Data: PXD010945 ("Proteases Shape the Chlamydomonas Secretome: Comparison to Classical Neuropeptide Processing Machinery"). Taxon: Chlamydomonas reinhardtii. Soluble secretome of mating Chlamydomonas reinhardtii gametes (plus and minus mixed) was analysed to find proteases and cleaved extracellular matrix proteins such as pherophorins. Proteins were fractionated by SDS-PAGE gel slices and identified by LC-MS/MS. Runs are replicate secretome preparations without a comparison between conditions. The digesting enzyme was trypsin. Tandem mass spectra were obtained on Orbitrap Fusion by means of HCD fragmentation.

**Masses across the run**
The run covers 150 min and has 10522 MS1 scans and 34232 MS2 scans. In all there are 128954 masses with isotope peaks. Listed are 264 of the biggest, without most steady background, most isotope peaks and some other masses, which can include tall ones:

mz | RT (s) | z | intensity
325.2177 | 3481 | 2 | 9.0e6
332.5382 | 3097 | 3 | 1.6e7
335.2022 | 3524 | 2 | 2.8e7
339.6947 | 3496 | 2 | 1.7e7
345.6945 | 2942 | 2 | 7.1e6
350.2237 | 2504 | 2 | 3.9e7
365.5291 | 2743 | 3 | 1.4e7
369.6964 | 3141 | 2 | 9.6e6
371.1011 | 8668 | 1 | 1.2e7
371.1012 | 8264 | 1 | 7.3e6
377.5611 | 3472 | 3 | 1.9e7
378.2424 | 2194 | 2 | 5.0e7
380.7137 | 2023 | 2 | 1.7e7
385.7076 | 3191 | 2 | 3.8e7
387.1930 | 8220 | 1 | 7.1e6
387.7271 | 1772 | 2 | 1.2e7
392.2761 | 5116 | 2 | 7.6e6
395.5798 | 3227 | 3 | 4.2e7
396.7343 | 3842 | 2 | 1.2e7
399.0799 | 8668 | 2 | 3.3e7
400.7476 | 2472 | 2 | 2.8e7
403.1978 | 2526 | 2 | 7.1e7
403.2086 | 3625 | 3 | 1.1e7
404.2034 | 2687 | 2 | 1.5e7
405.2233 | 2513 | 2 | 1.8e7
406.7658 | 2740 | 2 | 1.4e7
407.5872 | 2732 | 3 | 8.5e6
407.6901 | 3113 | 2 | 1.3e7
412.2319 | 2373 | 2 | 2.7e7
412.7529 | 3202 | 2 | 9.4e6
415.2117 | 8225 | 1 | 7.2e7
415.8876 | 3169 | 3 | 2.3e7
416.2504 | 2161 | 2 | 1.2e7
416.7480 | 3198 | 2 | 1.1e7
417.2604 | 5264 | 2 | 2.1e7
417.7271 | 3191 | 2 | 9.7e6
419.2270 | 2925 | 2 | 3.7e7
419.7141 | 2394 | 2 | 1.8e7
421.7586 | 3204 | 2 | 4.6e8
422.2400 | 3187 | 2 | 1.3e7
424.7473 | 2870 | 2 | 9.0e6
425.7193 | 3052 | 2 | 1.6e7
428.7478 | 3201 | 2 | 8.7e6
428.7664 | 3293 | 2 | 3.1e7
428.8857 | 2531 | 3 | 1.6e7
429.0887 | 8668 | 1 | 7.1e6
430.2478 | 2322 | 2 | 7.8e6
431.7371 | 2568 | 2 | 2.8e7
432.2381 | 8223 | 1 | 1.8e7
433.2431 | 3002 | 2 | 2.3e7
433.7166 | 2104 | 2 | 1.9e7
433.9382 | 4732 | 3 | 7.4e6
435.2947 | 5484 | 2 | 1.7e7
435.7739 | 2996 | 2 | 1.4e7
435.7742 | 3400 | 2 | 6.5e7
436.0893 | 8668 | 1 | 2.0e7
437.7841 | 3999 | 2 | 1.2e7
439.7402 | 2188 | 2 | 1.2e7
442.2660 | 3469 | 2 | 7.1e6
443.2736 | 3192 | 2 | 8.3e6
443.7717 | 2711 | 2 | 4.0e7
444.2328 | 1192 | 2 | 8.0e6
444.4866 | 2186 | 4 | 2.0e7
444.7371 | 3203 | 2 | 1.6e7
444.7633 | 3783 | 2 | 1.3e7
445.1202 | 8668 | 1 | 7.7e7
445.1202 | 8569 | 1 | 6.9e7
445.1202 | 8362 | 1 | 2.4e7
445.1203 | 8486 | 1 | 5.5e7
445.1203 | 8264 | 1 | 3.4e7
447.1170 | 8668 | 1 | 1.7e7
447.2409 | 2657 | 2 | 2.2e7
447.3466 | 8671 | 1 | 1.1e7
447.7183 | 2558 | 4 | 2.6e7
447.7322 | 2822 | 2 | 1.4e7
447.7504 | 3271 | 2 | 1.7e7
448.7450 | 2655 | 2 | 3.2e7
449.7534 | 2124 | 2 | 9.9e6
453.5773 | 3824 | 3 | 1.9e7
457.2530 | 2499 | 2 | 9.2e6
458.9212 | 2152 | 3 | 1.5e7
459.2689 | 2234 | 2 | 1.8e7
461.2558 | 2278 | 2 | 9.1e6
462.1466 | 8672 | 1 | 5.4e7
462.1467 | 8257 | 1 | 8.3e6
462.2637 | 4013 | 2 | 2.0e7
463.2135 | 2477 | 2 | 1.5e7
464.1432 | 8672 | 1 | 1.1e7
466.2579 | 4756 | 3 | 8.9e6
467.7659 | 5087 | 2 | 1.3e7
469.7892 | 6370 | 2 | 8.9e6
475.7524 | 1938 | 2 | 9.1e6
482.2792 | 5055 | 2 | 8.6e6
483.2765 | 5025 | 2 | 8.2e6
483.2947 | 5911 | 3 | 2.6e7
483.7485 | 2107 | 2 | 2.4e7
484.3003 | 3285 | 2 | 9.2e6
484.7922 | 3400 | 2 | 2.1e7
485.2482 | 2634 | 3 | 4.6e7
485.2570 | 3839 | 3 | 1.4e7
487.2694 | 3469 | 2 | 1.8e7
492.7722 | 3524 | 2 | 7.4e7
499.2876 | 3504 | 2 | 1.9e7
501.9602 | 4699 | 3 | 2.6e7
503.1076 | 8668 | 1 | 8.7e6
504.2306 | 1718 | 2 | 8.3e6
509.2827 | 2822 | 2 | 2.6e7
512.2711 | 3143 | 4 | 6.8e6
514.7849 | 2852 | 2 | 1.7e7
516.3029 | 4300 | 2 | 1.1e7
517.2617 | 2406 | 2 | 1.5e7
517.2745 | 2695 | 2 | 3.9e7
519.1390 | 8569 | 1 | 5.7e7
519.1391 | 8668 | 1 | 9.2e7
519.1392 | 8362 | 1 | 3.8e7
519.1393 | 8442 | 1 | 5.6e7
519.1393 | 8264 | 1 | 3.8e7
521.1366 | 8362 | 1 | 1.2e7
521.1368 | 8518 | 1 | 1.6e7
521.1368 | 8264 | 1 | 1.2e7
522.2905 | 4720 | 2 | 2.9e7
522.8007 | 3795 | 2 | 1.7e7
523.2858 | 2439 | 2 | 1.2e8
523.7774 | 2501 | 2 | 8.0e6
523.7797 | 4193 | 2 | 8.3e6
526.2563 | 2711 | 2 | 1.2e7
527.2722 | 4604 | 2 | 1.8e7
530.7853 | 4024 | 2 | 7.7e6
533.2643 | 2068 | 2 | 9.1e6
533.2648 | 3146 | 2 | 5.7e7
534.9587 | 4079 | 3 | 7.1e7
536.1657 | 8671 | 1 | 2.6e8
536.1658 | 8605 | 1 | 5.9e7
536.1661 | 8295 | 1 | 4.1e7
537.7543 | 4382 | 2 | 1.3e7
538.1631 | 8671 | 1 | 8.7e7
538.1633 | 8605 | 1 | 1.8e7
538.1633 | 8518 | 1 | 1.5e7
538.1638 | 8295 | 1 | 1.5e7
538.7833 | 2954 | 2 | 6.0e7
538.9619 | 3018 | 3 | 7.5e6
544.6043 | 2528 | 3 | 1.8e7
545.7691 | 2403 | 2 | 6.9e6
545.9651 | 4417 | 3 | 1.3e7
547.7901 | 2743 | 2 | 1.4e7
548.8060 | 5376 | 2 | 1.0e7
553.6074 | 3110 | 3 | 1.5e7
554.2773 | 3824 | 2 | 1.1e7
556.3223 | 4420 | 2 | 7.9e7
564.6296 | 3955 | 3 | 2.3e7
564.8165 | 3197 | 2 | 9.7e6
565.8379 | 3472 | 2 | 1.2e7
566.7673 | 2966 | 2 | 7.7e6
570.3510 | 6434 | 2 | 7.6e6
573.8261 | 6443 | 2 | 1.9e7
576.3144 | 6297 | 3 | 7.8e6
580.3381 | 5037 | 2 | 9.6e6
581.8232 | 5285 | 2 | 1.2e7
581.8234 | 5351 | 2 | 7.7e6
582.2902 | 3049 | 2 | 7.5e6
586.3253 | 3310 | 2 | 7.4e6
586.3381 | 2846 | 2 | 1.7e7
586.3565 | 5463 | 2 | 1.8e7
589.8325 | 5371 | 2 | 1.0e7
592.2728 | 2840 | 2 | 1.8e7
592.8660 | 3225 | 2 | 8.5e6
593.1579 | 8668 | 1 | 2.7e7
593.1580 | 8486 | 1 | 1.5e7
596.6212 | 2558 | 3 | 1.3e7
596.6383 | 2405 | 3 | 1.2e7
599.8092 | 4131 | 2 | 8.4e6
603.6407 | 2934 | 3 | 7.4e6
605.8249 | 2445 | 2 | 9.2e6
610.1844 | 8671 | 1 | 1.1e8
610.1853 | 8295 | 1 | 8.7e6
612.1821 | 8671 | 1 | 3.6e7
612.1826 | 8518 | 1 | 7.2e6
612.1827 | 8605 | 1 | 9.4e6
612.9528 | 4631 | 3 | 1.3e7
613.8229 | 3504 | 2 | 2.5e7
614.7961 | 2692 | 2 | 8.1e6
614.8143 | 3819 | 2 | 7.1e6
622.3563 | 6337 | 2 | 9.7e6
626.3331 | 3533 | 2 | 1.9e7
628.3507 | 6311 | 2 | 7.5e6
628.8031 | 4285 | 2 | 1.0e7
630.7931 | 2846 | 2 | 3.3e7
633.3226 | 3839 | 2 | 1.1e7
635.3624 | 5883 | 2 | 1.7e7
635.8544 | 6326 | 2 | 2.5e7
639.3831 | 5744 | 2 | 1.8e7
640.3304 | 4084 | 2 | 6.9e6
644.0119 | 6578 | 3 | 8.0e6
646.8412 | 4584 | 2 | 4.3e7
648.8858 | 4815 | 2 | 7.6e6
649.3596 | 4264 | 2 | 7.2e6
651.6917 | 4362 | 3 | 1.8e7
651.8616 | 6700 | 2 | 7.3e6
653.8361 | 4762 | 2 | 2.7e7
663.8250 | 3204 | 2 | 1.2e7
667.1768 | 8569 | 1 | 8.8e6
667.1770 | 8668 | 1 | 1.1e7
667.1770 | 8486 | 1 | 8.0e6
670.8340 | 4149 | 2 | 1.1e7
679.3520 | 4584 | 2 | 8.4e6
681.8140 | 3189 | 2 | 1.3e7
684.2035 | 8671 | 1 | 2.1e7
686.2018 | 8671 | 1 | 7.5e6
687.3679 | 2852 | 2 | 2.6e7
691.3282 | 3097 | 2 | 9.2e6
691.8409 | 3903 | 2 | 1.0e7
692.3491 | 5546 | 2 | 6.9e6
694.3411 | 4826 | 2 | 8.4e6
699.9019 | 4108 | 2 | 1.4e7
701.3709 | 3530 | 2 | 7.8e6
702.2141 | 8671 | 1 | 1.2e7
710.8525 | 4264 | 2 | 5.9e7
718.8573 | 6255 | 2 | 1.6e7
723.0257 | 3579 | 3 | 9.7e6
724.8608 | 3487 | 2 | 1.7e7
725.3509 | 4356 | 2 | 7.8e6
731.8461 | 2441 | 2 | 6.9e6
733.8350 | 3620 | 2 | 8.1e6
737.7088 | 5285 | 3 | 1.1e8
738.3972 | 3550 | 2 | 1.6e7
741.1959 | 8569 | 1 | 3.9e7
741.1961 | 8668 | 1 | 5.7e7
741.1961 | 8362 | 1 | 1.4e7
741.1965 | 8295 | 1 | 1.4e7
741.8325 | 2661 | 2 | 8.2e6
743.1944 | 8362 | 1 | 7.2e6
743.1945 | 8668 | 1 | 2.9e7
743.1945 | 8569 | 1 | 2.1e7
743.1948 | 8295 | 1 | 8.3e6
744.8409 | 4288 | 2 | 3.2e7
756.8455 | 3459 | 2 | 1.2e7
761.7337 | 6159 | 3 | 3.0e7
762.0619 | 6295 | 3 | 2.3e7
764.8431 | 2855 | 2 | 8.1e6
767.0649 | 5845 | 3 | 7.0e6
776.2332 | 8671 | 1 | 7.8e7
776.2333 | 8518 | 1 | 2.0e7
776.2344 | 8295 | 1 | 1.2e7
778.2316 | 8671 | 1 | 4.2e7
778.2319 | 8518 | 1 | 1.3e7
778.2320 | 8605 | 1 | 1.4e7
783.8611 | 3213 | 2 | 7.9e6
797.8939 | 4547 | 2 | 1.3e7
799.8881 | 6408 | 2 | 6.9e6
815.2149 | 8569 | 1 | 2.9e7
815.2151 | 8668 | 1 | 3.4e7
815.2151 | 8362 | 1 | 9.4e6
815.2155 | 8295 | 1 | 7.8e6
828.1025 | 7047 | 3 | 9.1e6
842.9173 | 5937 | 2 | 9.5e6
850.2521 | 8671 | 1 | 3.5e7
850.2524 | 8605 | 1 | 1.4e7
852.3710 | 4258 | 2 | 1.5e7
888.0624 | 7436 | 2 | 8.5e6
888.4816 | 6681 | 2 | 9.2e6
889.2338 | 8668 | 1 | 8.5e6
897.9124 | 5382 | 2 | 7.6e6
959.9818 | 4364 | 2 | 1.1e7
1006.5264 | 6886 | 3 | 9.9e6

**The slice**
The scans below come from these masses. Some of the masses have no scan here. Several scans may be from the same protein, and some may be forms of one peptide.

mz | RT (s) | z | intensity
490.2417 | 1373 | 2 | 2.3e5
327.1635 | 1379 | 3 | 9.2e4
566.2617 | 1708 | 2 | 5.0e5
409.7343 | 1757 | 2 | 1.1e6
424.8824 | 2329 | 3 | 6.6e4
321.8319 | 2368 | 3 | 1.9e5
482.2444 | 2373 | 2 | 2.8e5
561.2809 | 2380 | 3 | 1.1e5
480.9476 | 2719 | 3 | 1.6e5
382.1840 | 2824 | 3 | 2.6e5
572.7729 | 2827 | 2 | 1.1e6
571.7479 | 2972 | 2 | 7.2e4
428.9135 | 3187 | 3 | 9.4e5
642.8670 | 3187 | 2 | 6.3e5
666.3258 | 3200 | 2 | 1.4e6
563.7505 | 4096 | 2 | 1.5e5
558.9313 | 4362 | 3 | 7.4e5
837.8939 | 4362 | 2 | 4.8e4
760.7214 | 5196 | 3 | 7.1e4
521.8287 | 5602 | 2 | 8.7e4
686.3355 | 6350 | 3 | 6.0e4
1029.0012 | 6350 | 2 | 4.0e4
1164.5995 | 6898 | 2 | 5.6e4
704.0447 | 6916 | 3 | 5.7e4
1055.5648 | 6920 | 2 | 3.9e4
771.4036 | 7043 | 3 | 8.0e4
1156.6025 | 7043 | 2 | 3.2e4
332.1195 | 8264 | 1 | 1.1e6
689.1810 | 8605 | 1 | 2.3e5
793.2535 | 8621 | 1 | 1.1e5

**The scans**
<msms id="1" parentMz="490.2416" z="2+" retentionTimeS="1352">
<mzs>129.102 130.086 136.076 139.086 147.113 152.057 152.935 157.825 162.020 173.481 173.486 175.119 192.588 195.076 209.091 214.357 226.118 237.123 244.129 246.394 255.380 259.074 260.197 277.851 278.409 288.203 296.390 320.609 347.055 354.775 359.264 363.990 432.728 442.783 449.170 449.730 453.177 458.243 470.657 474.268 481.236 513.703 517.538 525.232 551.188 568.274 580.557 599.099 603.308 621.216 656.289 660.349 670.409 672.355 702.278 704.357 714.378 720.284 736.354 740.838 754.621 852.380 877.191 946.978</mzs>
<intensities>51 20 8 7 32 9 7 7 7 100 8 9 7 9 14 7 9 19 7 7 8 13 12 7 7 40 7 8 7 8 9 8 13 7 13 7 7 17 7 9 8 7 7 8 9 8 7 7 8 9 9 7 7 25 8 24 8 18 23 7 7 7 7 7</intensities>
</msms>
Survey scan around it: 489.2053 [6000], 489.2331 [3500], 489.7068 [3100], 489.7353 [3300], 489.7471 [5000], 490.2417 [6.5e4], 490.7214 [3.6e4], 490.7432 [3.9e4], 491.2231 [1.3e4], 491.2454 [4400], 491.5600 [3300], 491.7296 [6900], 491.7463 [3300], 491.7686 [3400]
Peptide call: DKDM[Oxidation]DVLK (confidence 99%)
Protein: Uncharacterized protein (CHLRE_09g416350v5, A8J513)
Fragment assignments: 129.102 y1-H2O | 130.086 y1-NH3 | 147.113 y1 | 226.118 b2-H2O | 244.129 b2 | 260.197 y2 | 359.264 y3 | 432.728 y7++ | 458.243 precursor-CH4SO++ | 481.236 precursor-H2O++ | 621.216 b5 | 656.289 b6-CH4SO | 672.355 y6-CH4SO | 702.278 b6-H2O | 720.284 b6 | 736.354 y6

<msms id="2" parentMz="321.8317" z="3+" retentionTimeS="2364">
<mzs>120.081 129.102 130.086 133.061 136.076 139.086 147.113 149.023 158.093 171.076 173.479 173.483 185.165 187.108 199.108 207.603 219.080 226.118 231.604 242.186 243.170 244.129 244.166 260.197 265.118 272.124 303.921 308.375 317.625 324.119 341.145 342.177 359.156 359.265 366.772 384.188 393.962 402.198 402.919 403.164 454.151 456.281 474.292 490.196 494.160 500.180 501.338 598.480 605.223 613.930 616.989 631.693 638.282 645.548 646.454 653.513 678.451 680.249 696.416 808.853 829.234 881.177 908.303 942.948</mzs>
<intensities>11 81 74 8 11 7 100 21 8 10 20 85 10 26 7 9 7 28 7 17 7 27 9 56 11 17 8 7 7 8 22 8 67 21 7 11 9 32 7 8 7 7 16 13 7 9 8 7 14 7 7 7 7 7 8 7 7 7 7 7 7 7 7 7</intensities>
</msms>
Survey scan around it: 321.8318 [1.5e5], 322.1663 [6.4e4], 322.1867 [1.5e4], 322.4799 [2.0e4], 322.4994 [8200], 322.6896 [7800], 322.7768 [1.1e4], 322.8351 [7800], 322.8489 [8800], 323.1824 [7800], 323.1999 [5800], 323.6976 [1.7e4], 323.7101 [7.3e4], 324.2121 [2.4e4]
Relative to scan 1, this peptide measures about 16.00 Da lighter. Shared peaks include scan 1's b2, y1, y2 and y3. Shifted by that mass: scan 1's b5 to 605.223.
Peptide call: DKDMDVLK (confidence 99%)
Protein: Uncharacterized protein (CHLRE_09g416350v5, A8J513)
Fragment assignments: 129.102 y1-H2O | 130.086 y1-NH3 | 147.113 y1 | 171.076 b3-H2O++ | 226.118 b2-H2O | 242.186 y2-H2O | 243.170 y2-NH3 | 244.129 b2 | 260.197 y2 | 341.145 b3-H2O | 359.156 b3 | 359.265 y3 | 456.281 y4-H2O | 474.292 y4 | 490.196 b4 | 605.223 b5

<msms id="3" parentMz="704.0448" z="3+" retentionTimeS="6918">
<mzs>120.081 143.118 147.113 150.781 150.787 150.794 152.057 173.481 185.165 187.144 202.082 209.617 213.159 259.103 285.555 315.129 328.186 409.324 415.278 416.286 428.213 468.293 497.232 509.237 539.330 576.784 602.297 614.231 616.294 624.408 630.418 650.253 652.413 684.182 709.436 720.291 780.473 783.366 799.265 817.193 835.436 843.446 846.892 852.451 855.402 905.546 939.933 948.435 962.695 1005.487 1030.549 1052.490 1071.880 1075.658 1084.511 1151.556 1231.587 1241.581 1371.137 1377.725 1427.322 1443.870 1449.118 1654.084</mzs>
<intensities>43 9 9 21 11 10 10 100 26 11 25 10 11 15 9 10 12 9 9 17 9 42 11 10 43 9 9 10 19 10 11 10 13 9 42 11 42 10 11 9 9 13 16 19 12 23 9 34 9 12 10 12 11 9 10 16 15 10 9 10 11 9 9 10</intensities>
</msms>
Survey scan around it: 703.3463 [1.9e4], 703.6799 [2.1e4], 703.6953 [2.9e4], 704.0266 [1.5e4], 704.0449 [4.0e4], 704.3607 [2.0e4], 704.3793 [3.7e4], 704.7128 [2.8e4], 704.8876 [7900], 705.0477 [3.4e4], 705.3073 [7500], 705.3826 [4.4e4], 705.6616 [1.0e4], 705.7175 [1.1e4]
Peptide call: TLGLDQTPEEFVAGLAPPVR (confidence 90%)
Protein: Uncharacterized protein (CHLRE_09g416350v5, A8J513)
Fragment assignments: 120.081 immonium F | 187.144 a2 | 468.293 y4 | 539.330 y5 | 652.413 y6 | 709.436 y7 | 780.473 y8 | 1084.511 b10 | 1231.587 b11

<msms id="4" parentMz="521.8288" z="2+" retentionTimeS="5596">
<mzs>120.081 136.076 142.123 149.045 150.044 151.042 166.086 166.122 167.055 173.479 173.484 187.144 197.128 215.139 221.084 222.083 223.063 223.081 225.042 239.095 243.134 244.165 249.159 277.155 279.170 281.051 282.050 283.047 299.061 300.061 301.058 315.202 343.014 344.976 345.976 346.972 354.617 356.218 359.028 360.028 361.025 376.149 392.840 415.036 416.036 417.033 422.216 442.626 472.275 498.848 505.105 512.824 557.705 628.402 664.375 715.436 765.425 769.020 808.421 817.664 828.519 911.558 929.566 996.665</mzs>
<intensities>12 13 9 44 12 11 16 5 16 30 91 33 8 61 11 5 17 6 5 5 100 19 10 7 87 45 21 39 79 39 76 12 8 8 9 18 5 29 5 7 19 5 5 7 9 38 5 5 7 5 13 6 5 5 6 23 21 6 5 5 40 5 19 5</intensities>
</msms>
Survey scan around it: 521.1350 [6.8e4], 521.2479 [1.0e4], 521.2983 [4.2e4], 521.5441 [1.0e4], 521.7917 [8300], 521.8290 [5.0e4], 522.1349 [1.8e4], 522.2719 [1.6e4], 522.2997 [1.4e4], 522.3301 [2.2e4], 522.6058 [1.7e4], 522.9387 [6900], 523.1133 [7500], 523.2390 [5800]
Peptide call: ITLSSLIAPK (confidence 99%)
Protein: Uncharacterized protein (CHLRE_11g477850v5, A0A2K3D8G2)
Fragment assignments: 187.144 a2 | 197.128 b2-H2O | 215.139 b2 | 244.165 y2 | 315.202 y3 | 512.824 precursor-H2O++ | 628.402 y6 | 715.436 y7 | 828.519 y8 | 911.558 y9-H2O | 929.566 y9

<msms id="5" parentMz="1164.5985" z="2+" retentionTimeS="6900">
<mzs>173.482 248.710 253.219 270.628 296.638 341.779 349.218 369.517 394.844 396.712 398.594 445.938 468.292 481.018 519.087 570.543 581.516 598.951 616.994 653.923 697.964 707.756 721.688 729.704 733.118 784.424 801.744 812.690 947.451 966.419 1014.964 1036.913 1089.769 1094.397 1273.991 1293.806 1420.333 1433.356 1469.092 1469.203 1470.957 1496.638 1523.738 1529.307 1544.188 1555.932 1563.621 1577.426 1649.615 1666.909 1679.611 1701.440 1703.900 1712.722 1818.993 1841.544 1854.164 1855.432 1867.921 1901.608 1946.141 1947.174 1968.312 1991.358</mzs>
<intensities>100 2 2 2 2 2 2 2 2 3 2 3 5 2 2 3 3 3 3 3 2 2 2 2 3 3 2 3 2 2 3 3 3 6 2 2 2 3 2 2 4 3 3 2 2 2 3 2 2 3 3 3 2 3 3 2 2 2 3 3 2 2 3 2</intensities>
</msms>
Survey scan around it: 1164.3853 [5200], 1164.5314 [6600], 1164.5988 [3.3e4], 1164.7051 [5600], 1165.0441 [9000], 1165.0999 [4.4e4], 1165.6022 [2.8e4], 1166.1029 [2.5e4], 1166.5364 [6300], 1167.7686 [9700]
Peptide call: M[Oxidation]ATLGLDQTPEEFVAGLAPPVR (confidence 60%) / LAHSVGGRASQATRC[Carbamidomethyl]AATISASR (confidence 5%)
Another sequence also explains some of the peaks.
Protein: Uncharacterized protein (CHLRE_09g416350v5, A8J513), if the peptide is right
Fragment assignments for the first candidate: 468.292 y4 | 947.451 b9

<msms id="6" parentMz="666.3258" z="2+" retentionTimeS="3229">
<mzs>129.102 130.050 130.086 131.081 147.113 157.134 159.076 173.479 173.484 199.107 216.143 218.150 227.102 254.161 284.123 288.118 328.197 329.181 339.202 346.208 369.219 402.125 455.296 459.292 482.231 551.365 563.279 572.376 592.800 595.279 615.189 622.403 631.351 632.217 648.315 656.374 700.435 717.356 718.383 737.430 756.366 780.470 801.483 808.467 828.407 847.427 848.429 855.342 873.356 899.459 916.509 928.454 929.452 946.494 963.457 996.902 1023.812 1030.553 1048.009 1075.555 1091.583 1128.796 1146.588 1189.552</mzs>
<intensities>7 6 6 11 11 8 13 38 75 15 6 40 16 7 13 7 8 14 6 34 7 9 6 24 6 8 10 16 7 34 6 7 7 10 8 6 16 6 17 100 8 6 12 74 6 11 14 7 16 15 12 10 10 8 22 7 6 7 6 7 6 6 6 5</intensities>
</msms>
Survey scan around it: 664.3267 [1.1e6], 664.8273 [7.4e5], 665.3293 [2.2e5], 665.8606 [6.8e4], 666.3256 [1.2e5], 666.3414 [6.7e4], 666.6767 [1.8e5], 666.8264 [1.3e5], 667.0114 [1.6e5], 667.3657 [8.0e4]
Peptide call: [Acetyl]-SGDNDTQLIQAK (confidence 99%)
Protein: Uncharacterized protein (CHLRE_09g416350v5, A8J513)
Fragment assignments: 129.102 y1-H2O | 130.050 b1 | 130.086 y1-NH3 | 147.113 y1 | 159.076 a2 | 218.150 y2 | 328.197 y3-H2O | 329.181 y3-NH3 | 346.208 y3 | 402.125 GDND internal | 459.292 y4 | 572.376 y5 | 592.800 y11-H2O++ | 615.189 b6-NH3 | 632.217 b6 | 700.435 y6 | 801.483 y7 | 855.342 b8-H2O | 873.356 b8 | 916.509 y8 | 1030.553 y9
Apparently also in the isolation window: LAAGAVESTGGALGR (2+, m/z 665.36): 631.351 y7 | 718.383 y8 | 847.427 y9 | 946.494 y10

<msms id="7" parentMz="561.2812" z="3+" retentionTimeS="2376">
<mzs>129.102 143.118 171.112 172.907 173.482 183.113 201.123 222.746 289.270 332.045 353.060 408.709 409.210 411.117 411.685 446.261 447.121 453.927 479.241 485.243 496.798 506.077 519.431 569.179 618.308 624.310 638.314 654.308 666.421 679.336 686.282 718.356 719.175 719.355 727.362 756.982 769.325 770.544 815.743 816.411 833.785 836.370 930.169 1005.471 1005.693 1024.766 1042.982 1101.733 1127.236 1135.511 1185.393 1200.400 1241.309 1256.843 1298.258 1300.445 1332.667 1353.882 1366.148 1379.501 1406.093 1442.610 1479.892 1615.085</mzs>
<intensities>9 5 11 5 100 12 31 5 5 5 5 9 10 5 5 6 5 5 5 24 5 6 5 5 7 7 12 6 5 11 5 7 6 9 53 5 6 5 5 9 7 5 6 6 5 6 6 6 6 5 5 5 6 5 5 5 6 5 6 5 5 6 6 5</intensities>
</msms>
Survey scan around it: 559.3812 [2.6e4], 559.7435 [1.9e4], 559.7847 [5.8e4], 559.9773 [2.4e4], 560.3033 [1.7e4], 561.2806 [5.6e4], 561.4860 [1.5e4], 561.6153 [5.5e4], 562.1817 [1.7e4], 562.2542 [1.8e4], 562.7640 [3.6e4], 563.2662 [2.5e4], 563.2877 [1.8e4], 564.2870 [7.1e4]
Peptide call: EVPPKEGEPTGDDAIK (confidence 90%)
Protein: Uncharacterized protein (CHLRE_09g416350v5, A8J513)
Fragment assignments: 129.102 y1-H2O | 201.123 a2 | 408.709 y8++ | 446.261 y4 | 485.243 y14+++ | 618.308 y6 | 638.314 PPKEGE internal | 718.356 y14-H2O++ | 719.355 y7 | 727.362 y14++ | 816.411 y8

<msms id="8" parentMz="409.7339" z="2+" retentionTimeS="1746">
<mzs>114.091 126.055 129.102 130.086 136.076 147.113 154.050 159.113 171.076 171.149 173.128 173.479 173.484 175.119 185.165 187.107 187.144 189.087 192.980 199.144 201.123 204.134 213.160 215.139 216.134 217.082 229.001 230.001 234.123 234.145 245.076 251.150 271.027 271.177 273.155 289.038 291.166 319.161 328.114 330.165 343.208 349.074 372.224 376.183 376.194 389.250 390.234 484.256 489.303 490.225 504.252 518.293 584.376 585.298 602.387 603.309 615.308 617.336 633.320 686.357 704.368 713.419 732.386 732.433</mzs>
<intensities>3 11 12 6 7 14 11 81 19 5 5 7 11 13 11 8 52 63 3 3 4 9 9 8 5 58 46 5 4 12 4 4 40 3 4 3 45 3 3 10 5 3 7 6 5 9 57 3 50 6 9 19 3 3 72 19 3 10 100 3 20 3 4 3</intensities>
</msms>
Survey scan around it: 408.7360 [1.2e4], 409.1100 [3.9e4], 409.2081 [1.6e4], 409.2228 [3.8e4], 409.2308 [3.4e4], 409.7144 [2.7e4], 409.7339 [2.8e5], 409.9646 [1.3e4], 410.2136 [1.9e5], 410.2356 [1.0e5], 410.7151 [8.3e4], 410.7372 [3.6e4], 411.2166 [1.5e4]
Peptide call: SEIVVGSK (confidence 99%)
Protein: Uncharacterized protein (CHLRE_09g416350v5, A8J513)
Fragment assignments: 129.102 y1-H2O | 130.086 y1-NH3 | 147.113 y1 | 187.107 y4-NH3++ | 189.087 a2 | 216.134 y2-H2O | 217.082 b2 | 234.145 y2 | 273.155 y3-H2O | 291.166 y3 | 330.165 b3 | 372.224 y4-H2O | 390.234 y4 | 489.303 y5 | 584.376 y6-H2O | 602.387 y6 | 713.419 y7-H2O
Apparently also in the isolation window: SVDETLR (2+, m/z 410.21): 175.119 y1 | 389.250 y3 | 518.293 y4 | 633.320 y5 | 732.386 y6

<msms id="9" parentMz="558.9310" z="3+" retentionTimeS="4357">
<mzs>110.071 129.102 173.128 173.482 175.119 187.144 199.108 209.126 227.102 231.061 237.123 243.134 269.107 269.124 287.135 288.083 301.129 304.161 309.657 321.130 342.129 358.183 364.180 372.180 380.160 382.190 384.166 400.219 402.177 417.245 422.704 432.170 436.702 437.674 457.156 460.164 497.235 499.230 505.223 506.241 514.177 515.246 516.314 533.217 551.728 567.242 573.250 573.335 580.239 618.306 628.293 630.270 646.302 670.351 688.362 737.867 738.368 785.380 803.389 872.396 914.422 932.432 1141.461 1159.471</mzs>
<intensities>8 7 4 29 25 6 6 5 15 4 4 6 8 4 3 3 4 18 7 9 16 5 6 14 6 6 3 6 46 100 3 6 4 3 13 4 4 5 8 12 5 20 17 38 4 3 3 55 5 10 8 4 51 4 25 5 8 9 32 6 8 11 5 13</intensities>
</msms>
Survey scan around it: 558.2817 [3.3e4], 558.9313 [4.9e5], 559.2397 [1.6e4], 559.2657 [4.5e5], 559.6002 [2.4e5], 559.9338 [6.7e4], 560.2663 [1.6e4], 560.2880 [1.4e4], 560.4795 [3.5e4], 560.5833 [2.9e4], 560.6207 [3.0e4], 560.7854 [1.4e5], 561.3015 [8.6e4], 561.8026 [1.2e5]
Peptide call: TYHMLPEDDGVLER (confidence 99%)
Protein: Uncharacterized protein (CHLRE_09g416350v5, A8J513)
Fragment assignments: 110.071 immonium H | 175.119 y1 | 199.108 PE-CO internal | 209.126 y3++ | 227.102 PE internal | 231.061 DD internal | 237.123 a2 | 243.134 LE internal | 269.107 HM internal | 287.135 y2-NH3 | 288.083 DDG internal | 301.129 YH internal | 304.161 y2 | 342.129 PED internal | 372.180 b6++ | 382.190 HML internal | 384.166 b3-H2O | 400.219 y3-NH3 | 402.177 b3 | 417.245 y3 | 432.170 YHM internal | 436.702 b7++ | 457.156 PEDD internal | 505.223 a4 | 506.241 y9-H2O++ | 514.177 PEDDG internal | 515.246 y9++ | 516.314 y4 | 533.217 b4 | 551.728 b9++ | 573.335 y5 | 580.239 b10++ | 618.306 a5 | 628.293 b5-H2O | 646.302 b5 | 670.351 y6-H2O | 688.362 y6 | 785.380 y7-H2O | 803.389 y7 | 872.396 b7 | 914.422 y8-H2O | 932.432 y8 | 1141.461 b10-H2O | 1159.471 b10

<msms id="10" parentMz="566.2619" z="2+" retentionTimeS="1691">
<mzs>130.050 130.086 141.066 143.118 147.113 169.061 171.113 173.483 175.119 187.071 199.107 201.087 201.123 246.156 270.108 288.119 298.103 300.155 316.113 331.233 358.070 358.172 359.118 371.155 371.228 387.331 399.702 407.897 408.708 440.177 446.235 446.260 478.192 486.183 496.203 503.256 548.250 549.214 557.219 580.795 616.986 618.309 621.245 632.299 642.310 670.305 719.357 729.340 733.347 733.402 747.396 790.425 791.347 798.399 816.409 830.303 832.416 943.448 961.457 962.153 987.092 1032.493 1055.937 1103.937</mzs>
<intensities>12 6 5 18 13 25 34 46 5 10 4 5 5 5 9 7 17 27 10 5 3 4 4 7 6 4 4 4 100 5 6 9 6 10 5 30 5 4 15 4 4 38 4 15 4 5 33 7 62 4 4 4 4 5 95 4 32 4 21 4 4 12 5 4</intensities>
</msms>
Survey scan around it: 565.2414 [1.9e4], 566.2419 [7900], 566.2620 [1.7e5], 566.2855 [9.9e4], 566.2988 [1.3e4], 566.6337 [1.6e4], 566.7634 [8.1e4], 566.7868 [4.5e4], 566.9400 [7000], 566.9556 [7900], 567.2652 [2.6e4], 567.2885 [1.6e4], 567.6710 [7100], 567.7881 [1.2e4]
Against scan 7, the neutral mass is about 550.31 Da lighter. Shared peaks include scan 7's y4, y6, y7, y8 and y8++.
Peptide call: EGEPTGDDAIK (confidence 99%)
Protein: Uncharacterized protein (CHLRE_09g416350v5, A8J513)
Fragment assignments: 130.086 y1-NH3 | 147.113 y1 | 169.061 b2-H2O | 187.071 b2 | 199.107 PT internal | 288.119 a3 | 298.103 b3-H2O | 316.113 b3 | 331.233 y3 | 359.118 GDDA internal | 371.155 PTGD internal | 399.702 y8-H2O++ | 408.708 y8++ | 446.260 y4 | 486.183 PTGDD internal | 496.203 b5-H2O | 557.219 PTGDDA internal | 618.309 y6 | 719.357 y7 | 798.399 y8-H2O | 816.409 y8
Apparently also in the isolation window: VAEVTEGAEAR (2+, m/z 566.29): 171.113 b2 | 175.119 y1 | 246.156 y2 | 300.155 b3 | 446.235 y4 | 503.256 y5 | 632.299 y6 | 733.347 y7 | 832.416 y8 | 961.457 y9 | 1032.493 y10

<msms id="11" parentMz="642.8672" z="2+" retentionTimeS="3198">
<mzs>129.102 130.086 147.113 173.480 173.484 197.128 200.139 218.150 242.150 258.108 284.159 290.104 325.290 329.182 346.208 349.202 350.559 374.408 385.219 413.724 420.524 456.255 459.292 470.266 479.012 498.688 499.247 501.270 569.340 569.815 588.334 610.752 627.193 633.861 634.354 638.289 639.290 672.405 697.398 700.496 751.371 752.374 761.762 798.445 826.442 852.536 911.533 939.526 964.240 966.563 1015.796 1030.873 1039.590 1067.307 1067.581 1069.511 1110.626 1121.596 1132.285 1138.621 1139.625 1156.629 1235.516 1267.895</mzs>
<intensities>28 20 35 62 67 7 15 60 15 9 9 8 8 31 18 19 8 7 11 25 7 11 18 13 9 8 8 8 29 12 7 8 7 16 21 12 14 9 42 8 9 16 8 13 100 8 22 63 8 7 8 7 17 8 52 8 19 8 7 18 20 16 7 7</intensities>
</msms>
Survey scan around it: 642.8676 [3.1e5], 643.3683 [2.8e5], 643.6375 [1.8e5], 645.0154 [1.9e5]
Peptide call: RVEALQELQAK (confidence 99%)
Protein: Uncharacterized protein (CHLRE_09g416350v5, A8J513)
Fragment assignments: 129.102 y1-H2O | 130.086 y1-NH3 | 147.113 y1 | 200.139 y2-H2O | 218.150 y2 | 242.150 LQ internal | 258.108 QE internal | 329.182 y3-NH3 | 346.208 y3 | 349.202 b6++ | 385.219 b3 | 413.724 b7++ | 456.255 b4 | 459.292 y4 | 470.266 b8++ | 499.247 QELQ internal | 569.340 b5 | 569.815 b10++ | 588.334 y5 | 633.861 precursor-H2O++ | 634.354 precursor-NH3++ | 697.398 b6 | 798.445 a7 | 826.442 b7 | 911.533 a8 | 939.526 b8 | 1039.590 a9 | 1067.581 b9 | 1110.626 a10 | 1121.596 b10-NH3 | 1138.621 b10 | 1139.625 b10 isotope

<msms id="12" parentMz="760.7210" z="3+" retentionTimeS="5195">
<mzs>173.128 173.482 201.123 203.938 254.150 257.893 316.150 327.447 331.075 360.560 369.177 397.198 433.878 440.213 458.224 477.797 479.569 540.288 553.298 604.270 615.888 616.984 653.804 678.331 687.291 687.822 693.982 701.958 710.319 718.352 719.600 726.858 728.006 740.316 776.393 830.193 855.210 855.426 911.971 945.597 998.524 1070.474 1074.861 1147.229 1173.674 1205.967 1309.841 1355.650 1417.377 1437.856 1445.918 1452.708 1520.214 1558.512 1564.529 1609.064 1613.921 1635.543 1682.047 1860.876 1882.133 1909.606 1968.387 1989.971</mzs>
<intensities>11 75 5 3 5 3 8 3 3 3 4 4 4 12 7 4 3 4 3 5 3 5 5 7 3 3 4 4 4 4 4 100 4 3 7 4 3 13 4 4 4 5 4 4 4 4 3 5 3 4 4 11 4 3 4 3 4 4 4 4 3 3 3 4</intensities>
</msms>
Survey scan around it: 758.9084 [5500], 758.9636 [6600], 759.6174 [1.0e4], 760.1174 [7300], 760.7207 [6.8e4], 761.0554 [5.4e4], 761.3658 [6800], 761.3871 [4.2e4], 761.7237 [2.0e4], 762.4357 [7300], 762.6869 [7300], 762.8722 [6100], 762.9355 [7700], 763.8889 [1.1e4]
Peptide call: SIDAALSAVPPQATAC[Carbamidomethyl]C[Carbamidomethyl]LAHVK (confidence 90%)
Protein: Uncharacterized protein (CHLRE_11g477850v5, A0A2K3D8G2)
Fragment assignments: 173.128 a2 | 201.123 b2 | 316.150 b3 | 369.177 b4-H2O | 440.213 b5-H2O | 458.224 b5 | 553.298 b6-H2O | 678.331 y12++ | 726.858 y13++ | 776.393 y14++ | 855.426 y16++ | 911.971 y17++ | 1355.650 y12 | 1452.708 y13

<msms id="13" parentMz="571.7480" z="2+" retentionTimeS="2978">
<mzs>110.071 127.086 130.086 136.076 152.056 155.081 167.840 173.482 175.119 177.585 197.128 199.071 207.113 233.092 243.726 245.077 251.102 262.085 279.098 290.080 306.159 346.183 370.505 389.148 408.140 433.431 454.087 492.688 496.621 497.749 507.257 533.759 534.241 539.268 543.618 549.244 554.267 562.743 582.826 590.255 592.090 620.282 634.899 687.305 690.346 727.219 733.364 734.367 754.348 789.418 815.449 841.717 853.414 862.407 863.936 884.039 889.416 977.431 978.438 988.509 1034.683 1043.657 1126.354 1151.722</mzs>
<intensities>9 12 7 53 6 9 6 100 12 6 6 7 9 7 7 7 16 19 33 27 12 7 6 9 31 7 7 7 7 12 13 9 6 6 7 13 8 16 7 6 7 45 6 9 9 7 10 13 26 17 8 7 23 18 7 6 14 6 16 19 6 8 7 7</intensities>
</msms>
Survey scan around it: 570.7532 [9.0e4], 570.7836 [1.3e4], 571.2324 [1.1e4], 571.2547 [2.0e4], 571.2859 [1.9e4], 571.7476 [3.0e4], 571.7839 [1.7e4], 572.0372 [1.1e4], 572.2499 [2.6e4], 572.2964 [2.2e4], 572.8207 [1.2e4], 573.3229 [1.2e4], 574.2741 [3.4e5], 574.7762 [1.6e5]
Peptide call: C[Carbamidomethyl]EVTM[Oxidation]DMIK (confidence 45%) / C[Carbamidomethyl]EVTMDM[Oxidation]IK (confidence 40%)
Localization is not certain.
Protein: Uncharacterized protein (CHLRE_09g416350v5, A8J513)
Fragment assignments for the first candidate: 130.086 y1-NH3 | 262.085 a2 | 290.080 b2 | 389.148 b3 | 562.743 precursor-H2O++ | 690.346 y6-CH4SO | 754.348 y6 | 789.418 y7-CH4SO | 853.414 y7
Apparently also in the isolation window: YDEIANEMR (2+, m/z 570.75): 175.119 y1 | 279.098 b2 | 306.159 y2 | 408.140 b3 | 549.244 y4 | 620.282 y5 | 733.364 y6 | 862.407 y7 | 977.431 y8

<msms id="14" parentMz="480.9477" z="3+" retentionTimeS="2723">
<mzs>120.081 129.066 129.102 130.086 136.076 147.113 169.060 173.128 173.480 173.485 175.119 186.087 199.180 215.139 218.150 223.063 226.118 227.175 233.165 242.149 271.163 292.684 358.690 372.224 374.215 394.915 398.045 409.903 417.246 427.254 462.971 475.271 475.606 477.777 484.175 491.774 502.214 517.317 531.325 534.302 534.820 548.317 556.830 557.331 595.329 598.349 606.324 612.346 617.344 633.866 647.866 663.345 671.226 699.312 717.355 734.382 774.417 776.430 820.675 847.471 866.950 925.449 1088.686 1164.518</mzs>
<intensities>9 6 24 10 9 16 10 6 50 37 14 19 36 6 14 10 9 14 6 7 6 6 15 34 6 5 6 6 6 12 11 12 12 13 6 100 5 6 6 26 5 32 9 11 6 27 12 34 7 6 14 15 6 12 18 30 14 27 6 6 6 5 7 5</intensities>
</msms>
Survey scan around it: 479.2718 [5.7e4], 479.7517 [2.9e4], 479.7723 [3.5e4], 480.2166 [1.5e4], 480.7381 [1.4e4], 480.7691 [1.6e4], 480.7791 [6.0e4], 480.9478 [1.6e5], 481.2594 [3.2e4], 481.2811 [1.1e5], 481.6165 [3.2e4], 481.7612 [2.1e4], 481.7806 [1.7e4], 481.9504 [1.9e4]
Against scan 11, this peptide measures about 156.10 Da heavier. The peaks in common include that scan's y1 and y2. Shifted by that mass, divided by the ion's charge: scan 11's b6++ to 427.254 (b7++ here), b7++ to 491.774 (b8++ here), b8++ to 548.317 (b9++ here), b10++ to 647.866 (b11++ here).
Peptide call: RRVEALQELQAK (confidence 99%)
Protein: Uncharacterized protein (CHLRE_09g416350v5, A8J513)
Fragment assignments: 129.102 y1-H2O | 130.086 y1-NH3 | 147.113 y1 | 218.150 y2 | 271.163 b4++ | 427.254 b7++ | 475.271 precursor-NH3+++ | 475.606 precursor-NH3+++ isotope | 491.774 b8++ | 548.317 b9++ | 595.329 b5-NH3 | 633.866 y11-H2O++ | 647.866 b11++

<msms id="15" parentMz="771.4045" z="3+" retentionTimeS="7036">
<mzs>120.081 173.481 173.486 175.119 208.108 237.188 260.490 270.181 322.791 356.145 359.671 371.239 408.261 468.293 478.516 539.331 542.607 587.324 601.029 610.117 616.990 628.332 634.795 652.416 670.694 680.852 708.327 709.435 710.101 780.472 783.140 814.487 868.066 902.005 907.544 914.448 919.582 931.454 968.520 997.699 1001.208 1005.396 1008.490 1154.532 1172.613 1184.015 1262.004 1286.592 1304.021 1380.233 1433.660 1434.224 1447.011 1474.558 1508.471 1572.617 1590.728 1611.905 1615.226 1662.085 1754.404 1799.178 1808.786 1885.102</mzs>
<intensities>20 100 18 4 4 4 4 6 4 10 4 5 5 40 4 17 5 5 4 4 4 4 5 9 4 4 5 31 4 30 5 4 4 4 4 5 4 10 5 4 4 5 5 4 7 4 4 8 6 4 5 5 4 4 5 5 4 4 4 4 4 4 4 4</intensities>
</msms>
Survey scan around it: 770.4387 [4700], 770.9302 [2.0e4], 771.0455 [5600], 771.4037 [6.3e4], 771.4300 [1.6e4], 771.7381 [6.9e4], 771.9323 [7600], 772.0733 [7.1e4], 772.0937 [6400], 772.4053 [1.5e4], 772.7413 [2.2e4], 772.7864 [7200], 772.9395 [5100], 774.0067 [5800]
Against scan 3, this peptide measures about 202.08 Da heavier. Recurring here: scan 3's y4, y5, y6, y7 and y8. Shifted by that mass: scan 3's b10 to 1286.592 (b12 here), b11 to 1433.660 (b13 here).
Peptide call: MATLGLDQTPEEFVAGLAPPVR (confidence 99%)
Protein: Uncharacterized protein (CHLRE_09g416350v5, A8J513)
Fragment assignments: 120.081 immonium F | 175.119 y1 | 356.145 PEE internal | 371.239 y3 | 468.293 y4 | 539.331 y5 | 587.324 b6 | 652.416 y6 | 709.435 y7 | 780.472 y8 | 931.454 b9 | 1286.592 b12 | 1433.660 b13

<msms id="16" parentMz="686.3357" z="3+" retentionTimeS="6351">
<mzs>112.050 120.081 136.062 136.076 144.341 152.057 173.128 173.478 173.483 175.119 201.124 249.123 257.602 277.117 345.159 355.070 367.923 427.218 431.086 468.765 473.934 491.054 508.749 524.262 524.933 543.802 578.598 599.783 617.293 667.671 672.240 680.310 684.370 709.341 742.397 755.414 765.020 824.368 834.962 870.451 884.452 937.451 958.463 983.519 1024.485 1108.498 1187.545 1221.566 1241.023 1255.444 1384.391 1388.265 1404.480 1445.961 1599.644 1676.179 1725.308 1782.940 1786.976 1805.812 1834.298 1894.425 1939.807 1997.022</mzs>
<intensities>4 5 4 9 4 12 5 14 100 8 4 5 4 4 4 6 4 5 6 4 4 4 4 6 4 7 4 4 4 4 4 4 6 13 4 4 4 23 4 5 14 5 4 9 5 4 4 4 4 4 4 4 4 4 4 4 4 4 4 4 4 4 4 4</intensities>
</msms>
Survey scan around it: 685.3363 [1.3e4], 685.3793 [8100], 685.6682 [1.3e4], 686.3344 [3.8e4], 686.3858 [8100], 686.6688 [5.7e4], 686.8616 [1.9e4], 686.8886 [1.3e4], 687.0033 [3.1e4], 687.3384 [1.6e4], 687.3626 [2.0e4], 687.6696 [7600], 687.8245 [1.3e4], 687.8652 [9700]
Peptide call: VGQLC[Carbamidomethyl]LAQYSLDGQWYR (confidence 99%)
Protein: Uncharacterized protein (CHLRE_11g477850v5, A0A2K3D8G2)
Fragment assignments: 136.076 immonium Y | 175.119 y1 | 524.262 y3 | 709.341 y5 | 742.397 b7 | 824.368 y6 | 870.451 b8 | 937.451 y7 | 1024.485 y8 | 1187.545 y9
Apparently also in the isolation window: EFIVEAYQVFK (2+, m/z 686.86): 277.117 b2 | 684.370 y5 | 755.414 y6 | 884.452 y7 | 983.519 y8

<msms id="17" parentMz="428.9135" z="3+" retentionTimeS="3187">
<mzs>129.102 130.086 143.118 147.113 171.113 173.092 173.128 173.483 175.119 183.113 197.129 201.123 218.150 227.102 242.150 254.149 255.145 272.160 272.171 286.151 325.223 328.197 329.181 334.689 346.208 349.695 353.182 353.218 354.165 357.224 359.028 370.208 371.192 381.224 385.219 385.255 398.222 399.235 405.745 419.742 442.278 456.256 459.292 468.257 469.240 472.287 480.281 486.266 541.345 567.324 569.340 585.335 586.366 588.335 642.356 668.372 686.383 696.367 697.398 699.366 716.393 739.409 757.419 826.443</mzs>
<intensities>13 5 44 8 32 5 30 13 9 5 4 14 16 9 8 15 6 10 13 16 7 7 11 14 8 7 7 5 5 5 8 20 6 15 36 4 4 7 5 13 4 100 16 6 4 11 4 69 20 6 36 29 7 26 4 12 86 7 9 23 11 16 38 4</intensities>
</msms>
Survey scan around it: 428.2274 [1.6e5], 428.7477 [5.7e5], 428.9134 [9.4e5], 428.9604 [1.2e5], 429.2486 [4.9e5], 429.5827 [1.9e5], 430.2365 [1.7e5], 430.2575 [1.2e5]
The same neutral mass as scan 11, in a different charge state and at about the same time. The peaks in common include scan 11's b5, b6, b7, y1, y2, y3, y4 and y5.
Peptide call: RVEALQELQAK (confidence 99%)
Protein: Uncharacterized protein (CHLRE_09g416350v5, A8J513)
Fragment assignments: 129.102 y1-H2O | 130.086 y1-NH3 | 147.113 y1 | 201.123 y2-NH3 | 218.150 y2 | 328.197 y3-H2O | 329.181 y3-NH3 | 346.208 y3 | 349.695 y6-H2O++ | 353.182 LQE-H2O internal | 357.224 a3 | 371.192 LQE internal | 385.219 b3 | 456.256 b4 | 459.292 y4 | 541.345 a5 | 569.340 b5 | 588.335 y5 | 697.398 b6 | 699.366 y6-NH3 | 716.393 y6 | 826.443 b7

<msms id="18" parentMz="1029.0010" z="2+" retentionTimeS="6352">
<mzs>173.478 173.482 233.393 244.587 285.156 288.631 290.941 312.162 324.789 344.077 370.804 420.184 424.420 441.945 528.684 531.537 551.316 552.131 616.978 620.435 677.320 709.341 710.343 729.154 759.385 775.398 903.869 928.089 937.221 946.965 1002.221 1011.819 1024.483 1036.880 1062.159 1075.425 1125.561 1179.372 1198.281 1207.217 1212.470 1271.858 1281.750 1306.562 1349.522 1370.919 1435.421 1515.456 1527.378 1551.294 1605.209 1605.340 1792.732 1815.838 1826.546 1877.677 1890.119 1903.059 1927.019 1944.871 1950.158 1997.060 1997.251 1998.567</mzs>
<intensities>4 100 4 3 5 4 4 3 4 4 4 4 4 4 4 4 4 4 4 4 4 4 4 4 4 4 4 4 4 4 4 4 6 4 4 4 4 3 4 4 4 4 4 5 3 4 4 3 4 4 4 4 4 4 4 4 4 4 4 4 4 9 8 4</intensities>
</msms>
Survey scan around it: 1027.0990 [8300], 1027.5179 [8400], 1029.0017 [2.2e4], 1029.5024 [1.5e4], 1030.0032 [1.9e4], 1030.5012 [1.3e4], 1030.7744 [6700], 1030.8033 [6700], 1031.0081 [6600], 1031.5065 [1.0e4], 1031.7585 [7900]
Peptide call: VGQLC[Carbamidomethyl]LAQYSLDGQWYR (confidence 60%)
Protein: Uncharacterized protein (CHLRE_11g477850v5, A0A2K3D8G2), if the peptide is right
Fragment assignments: 285.156 b3 | 709.341 y5 | 1024.483 y8

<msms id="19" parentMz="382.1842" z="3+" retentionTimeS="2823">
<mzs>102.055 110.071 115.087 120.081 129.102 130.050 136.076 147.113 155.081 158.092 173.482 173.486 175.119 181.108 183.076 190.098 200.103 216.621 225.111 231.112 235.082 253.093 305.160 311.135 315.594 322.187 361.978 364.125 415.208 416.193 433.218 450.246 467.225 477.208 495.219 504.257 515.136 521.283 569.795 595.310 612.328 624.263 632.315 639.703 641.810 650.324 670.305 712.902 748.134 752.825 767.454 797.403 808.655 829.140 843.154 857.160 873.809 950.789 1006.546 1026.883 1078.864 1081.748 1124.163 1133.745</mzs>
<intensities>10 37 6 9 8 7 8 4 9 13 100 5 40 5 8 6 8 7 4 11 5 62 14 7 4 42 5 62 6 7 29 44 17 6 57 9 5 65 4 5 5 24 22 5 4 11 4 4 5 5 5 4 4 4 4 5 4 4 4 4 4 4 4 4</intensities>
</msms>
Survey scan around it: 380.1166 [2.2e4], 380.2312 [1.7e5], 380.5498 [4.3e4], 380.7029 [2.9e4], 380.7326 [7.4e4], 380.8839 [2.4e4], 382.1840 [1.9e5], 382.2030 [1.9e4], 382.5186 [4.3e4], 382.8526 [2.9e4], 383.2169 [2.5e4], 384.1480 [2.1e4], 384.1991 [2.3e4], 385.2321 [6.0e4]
Peptide call: HDELEAQFR (confidence 99%)
Protein: Uncharacterized protein (CHLRE_09g416350v5, A8J513)
Fragment assignments: 102.055 immonium E | 110.071 immonium H | 120.081 immonium F | 158.092 y1-NH3 | 175.119 y1 | 200.103 AQ internal | 235.082 b2-H2O | 253.093 b2 | 305.160 y2-NH3 | 322.187 y2 | 364.125 b3-H2O | 433.218 y3-NH3 | 450.246 y3 | 467.225 a4 | 477.208 b4-H2O | 495.219 b4 | 504.257 y4-NH3 | 521.283 y4 | 624.263 b5 | 632.315 y5-H2O | 650.324 y5

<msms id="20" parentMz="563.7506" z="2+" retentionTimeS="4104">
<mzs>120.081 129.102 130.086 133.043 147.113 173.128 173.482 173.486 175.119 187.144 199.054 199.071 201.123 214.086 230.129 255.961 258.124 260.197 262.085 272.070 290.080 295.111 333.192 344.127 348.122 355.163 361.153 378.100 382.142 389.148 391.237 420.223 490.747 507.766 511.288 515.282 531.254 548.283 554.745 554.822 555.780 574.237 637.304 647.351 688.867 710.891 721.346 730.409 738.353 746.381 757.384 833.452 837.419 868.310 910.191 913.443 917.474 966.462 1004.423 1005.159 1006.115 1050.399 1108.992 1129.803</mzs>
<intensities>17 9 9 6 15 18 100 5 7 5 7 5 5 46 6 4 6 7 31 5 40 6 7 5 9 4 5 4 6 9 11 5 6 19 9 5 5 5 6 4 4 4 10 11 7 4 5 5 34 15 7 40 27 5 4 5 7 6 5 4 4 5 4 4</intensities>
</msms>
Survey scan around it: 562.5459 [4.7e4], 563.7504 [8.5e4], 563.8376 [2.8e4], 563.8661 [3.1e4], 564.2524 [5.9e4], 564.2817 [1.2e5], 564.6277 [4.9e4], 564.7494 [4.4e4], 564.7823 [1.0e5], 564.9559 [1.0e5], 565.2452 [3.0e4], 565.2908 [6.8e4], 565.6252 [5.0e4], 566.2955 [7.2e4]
Peptide call: C[Carbamidomethyl]EVTMDMIK (confidence 99%)
Protein: Uncharacterized protein (CHLRE_09g416350v5, A8J513)
Fragment assignments: 129.102 y1-H2O | 130.086 y1-NH3 | 133.043 a1 | 147.113 y1 | 260.197 y2 | 262.085 a2 | 272.070 b2-H2O | 290.080 b2 | 348.122 TMD internal | 361.153 a3 | 389.148 b3 | 391.237 y3 | 554.745 precursor-H2O++ | 637.304 y5 | 738.353 y6 | 837.419 y7 | 966.462 y8

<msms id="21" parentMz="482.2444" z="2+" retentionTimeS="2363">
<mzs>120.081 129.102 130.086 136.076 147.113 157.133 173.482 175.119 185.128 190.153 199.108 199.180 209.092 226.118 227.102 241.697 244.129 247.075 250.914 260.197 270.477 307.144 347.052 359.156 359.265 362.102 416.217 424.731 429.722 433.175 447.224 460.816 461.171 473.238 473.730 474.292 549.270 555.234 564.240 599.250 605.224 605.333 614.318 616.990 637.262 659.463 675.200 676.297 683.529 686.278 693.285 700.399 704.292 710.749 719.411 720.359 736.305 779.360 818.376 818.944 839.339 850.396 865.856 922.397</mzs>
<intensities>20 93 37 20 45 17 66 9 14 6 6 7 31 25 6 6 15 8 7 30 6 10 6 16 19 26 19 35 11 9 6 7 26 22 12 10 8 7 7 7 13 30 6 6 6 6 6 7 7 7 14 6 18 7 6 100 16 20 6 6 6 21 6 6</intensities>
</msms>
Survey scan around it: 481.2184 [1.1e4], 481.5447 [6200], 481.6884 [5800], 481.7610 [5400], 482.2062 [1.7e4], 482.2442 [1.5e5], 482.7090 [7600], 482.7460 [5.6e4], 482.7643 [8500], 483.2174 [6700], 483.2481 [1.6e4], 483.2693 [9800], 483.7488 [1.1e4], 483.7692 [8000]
The same neutral mass as scan 2, in a different charge state and at about the same time. Recurring here: that scan's b2, b3, b5, y1, y2, y3 and y4.
Peptide call: DKDMDVLK (confidence 99%)
Protein: Uncharacterized protein (CHLRE_09g416350v5, A8J513)
Fragment assignments: 129.102 y1-H2O | 130.086 y1-NH3 | 147.113 y1 | 226.118 b2-H2O | 227.102 b2-NH3 | 244.129 b2 | 247.075 DM internal | 260.197 y2 | 359.156 b3 | 359.265 y3 | 362.102 DMD internal | 416.217 y7-NH3++ | 424.731 y7++ | 461.171 DMDV internal | 473.238 precursor-H2O++ | 473.730 precursor-NH3++ | 474.292 y4 | 605.224 b5 | 605.333 y5 | 676.297 a6 | 686.278 b6-H2O | 704.292 b6 | 720.359 y6

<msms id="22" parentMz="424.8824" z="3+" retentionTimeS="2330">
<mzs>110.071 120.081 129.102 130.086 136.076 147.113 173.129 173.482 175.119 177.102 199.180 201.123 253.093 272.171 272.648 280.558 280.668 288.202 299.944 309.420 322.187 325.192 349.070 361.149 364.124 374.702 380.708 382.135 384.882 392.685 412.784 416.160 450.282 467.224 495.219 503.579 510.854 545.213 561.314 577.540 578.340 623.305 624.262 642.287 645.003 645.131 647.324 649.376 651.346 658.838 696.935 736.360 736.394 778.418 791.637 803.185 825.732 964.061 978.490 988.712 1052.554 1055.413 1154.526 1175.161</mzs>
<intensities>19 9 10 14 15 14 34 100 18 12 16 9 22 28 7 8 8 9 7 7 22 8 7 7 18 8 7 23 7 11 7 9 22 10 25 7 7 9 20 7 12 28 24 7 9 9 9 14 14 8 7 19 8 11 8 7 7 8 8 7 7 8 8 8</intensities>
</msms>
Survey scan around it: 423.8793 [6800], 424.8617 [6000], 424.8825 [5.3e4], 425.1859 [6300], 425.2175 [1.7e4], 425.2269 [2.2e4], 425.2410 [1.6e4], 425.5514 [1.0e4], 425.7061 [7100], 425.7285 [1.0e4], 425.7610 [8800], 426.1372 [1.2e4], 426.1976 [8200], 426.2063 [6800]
Relative to scan 19, this peptide measures about 128.09 Da heavier. The peaks in common include scan 19's b2, b4 and b5. Shifted by that mass: that scan's y2 to 450.282 (y3 here), y3 to 578.340 (y4 here), y4 to 649.376 (y5 here), y5 to 778.418 (y6 here).
Peptide call: HDELEAQFRK (confidence 99%)
Protein: Uncharacterized protein (CHLRE_09g416350v5, A8J513)
Fragment assignments: 110.071 immonium H | 120.081 immonium F | 129.102 y1-H2O | 130.086 y1-NH3 | 147.113 y1 | 253.093 b2 | 325.192 y5++ | 364.124 b3-H2O | 380.708 y6-H2O++ | 382.135 b3 | 450.282 y3 | 467.224 a4 | 495.219 b4 | 561.314 y4-NH3 | 578.340 y4 | 624.262 b5 | 649.376 y5 | 778.418 y6

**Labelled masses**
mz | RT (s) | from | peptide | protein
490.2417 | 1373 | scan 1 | DKDM[Oxidation]DVLK | Uncharacterized protein (A8J513)
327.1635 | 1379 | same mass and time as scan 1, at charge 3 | DKDM[Oxidation]DVLK | Uncharacterized protein (A8J513)
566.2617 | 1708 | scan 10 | EGEPTGDDAIK | Uncharacterized protein (A8J513)
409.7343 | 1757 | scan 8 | SEIVVGSK | Uncharacterized protein (A8J513)
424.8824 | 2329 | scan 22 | HDELEAQFRK | Uncharacterized protein (A8J513)
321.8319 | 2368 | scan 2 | DKDMDVLK | Uncharacterized protein (A8J513)
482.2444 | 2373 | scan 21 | DKDMDVLK | Uncharacterized protein (A8J513)
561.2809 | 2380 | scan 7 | EVPPKEGEPTGDDAIK | Uncharacterized protein (A8J513)
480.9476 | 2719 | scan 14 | RRVEALQELQAK | Uncharacterized protein (A8J513)
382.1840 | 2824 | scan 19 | HDELEAQFR | Uncharacterized protein (A8J513)
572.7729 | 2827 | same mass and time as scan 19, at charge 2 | HDELEAQFR | Uncharacterized protein (A8J513)
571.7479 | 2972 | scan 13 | C[Carbamidomethyl]EVTM[Oxidation]DMIK (site uncertain) | Uncharacterized protein (A8J513)
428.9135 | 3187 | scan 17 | RVEALQELQAK | Uncharacterized protein (A8J513)
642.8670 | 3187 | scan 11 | RVEALQELQAK | Uncharacterized protein (A8J513)
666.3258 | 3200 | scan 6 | [Acetyl]-SGDNDTQLIQAK | Uncharacterized protein (A8J513)
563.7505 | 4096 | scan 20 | C[Carbamidomethyl]EVTMDMIK | Uncharacterized protein (A8J513)
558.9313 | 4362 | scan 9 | TYHMLPEDDGVLER | Uncharacterized protein (A8J513)
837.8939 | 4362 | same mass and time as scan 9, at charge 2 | TYHMLPEDDGVLER | Uncharacterized protein (A8J513)
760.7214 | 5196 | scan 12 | SIDAALSAVPPQATAC[Carbamidomethyl]C[Carbamidomethyl]LAHVK | Uncharacterized protein (A0A2K3D8G2)
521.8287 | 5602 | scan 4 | ITLSSLIAPK | Uncharacterized protein (A0A2K3D8G2)
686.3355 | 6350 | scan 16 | VGQLC[Carbamidomethyl]LAQYSLDGQWYR | Uncharacterized protein (A0A2K3D8G2)
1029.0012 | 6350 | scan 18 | VGQLC[Carbamidomethyl]LAQYSLDGQWYR (uncertain) | Uncharacterized protein (A0A2K3D8G2), if the peptide is right
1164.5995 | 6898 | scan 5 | M[Oxidation]ATLGLDQTPEEFVAGLAPPVR (uncertain) | Uncharacterized protein (A8J513), if the peptide is right
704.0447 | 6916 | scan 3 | TLGLDQTPEEFVAGLAPPVR | Uncharacterized protein (A8J513)
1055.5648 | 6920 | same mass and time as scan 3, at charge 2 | TLGLDQTPEEFVAGLAPPVR | Uncharacterized protein (A8J513)
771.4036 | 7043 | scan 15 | MATLGLDQTPEEFVAGLAPPVR | Uncharacterized protein (A8J513)
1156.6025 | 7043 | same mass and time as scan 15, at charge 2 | MATLGLDQTPEEFVAGLAPPVR | Uncharacterized protein (A8J513)
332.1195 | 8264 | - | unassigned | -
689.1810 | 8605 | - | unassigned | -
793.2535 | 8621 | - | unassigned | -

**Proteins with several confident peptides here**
- Scans 1, 2, 3, 6, 7, 8, 9, 10, 11, 13, 14, 15, 17, 19, 20, 21 and 22: 13 peptides of Uncharacterized protein (CHLRE_09g416350v5, A8J513). These scans cover residues 2-57, 78-101, 114-130 and 169-182 of its 334 residues. Scan 5 may belong here too.
- Scans 4, 12 and 16: 3 peptides of Uncharacterized protein (CHLRE_11g477850v5, A0A2K3D8G2). These scans cover residues 36-45, 850-866 and 899-920 of its 1060 residues. Scan 18 may belong here too.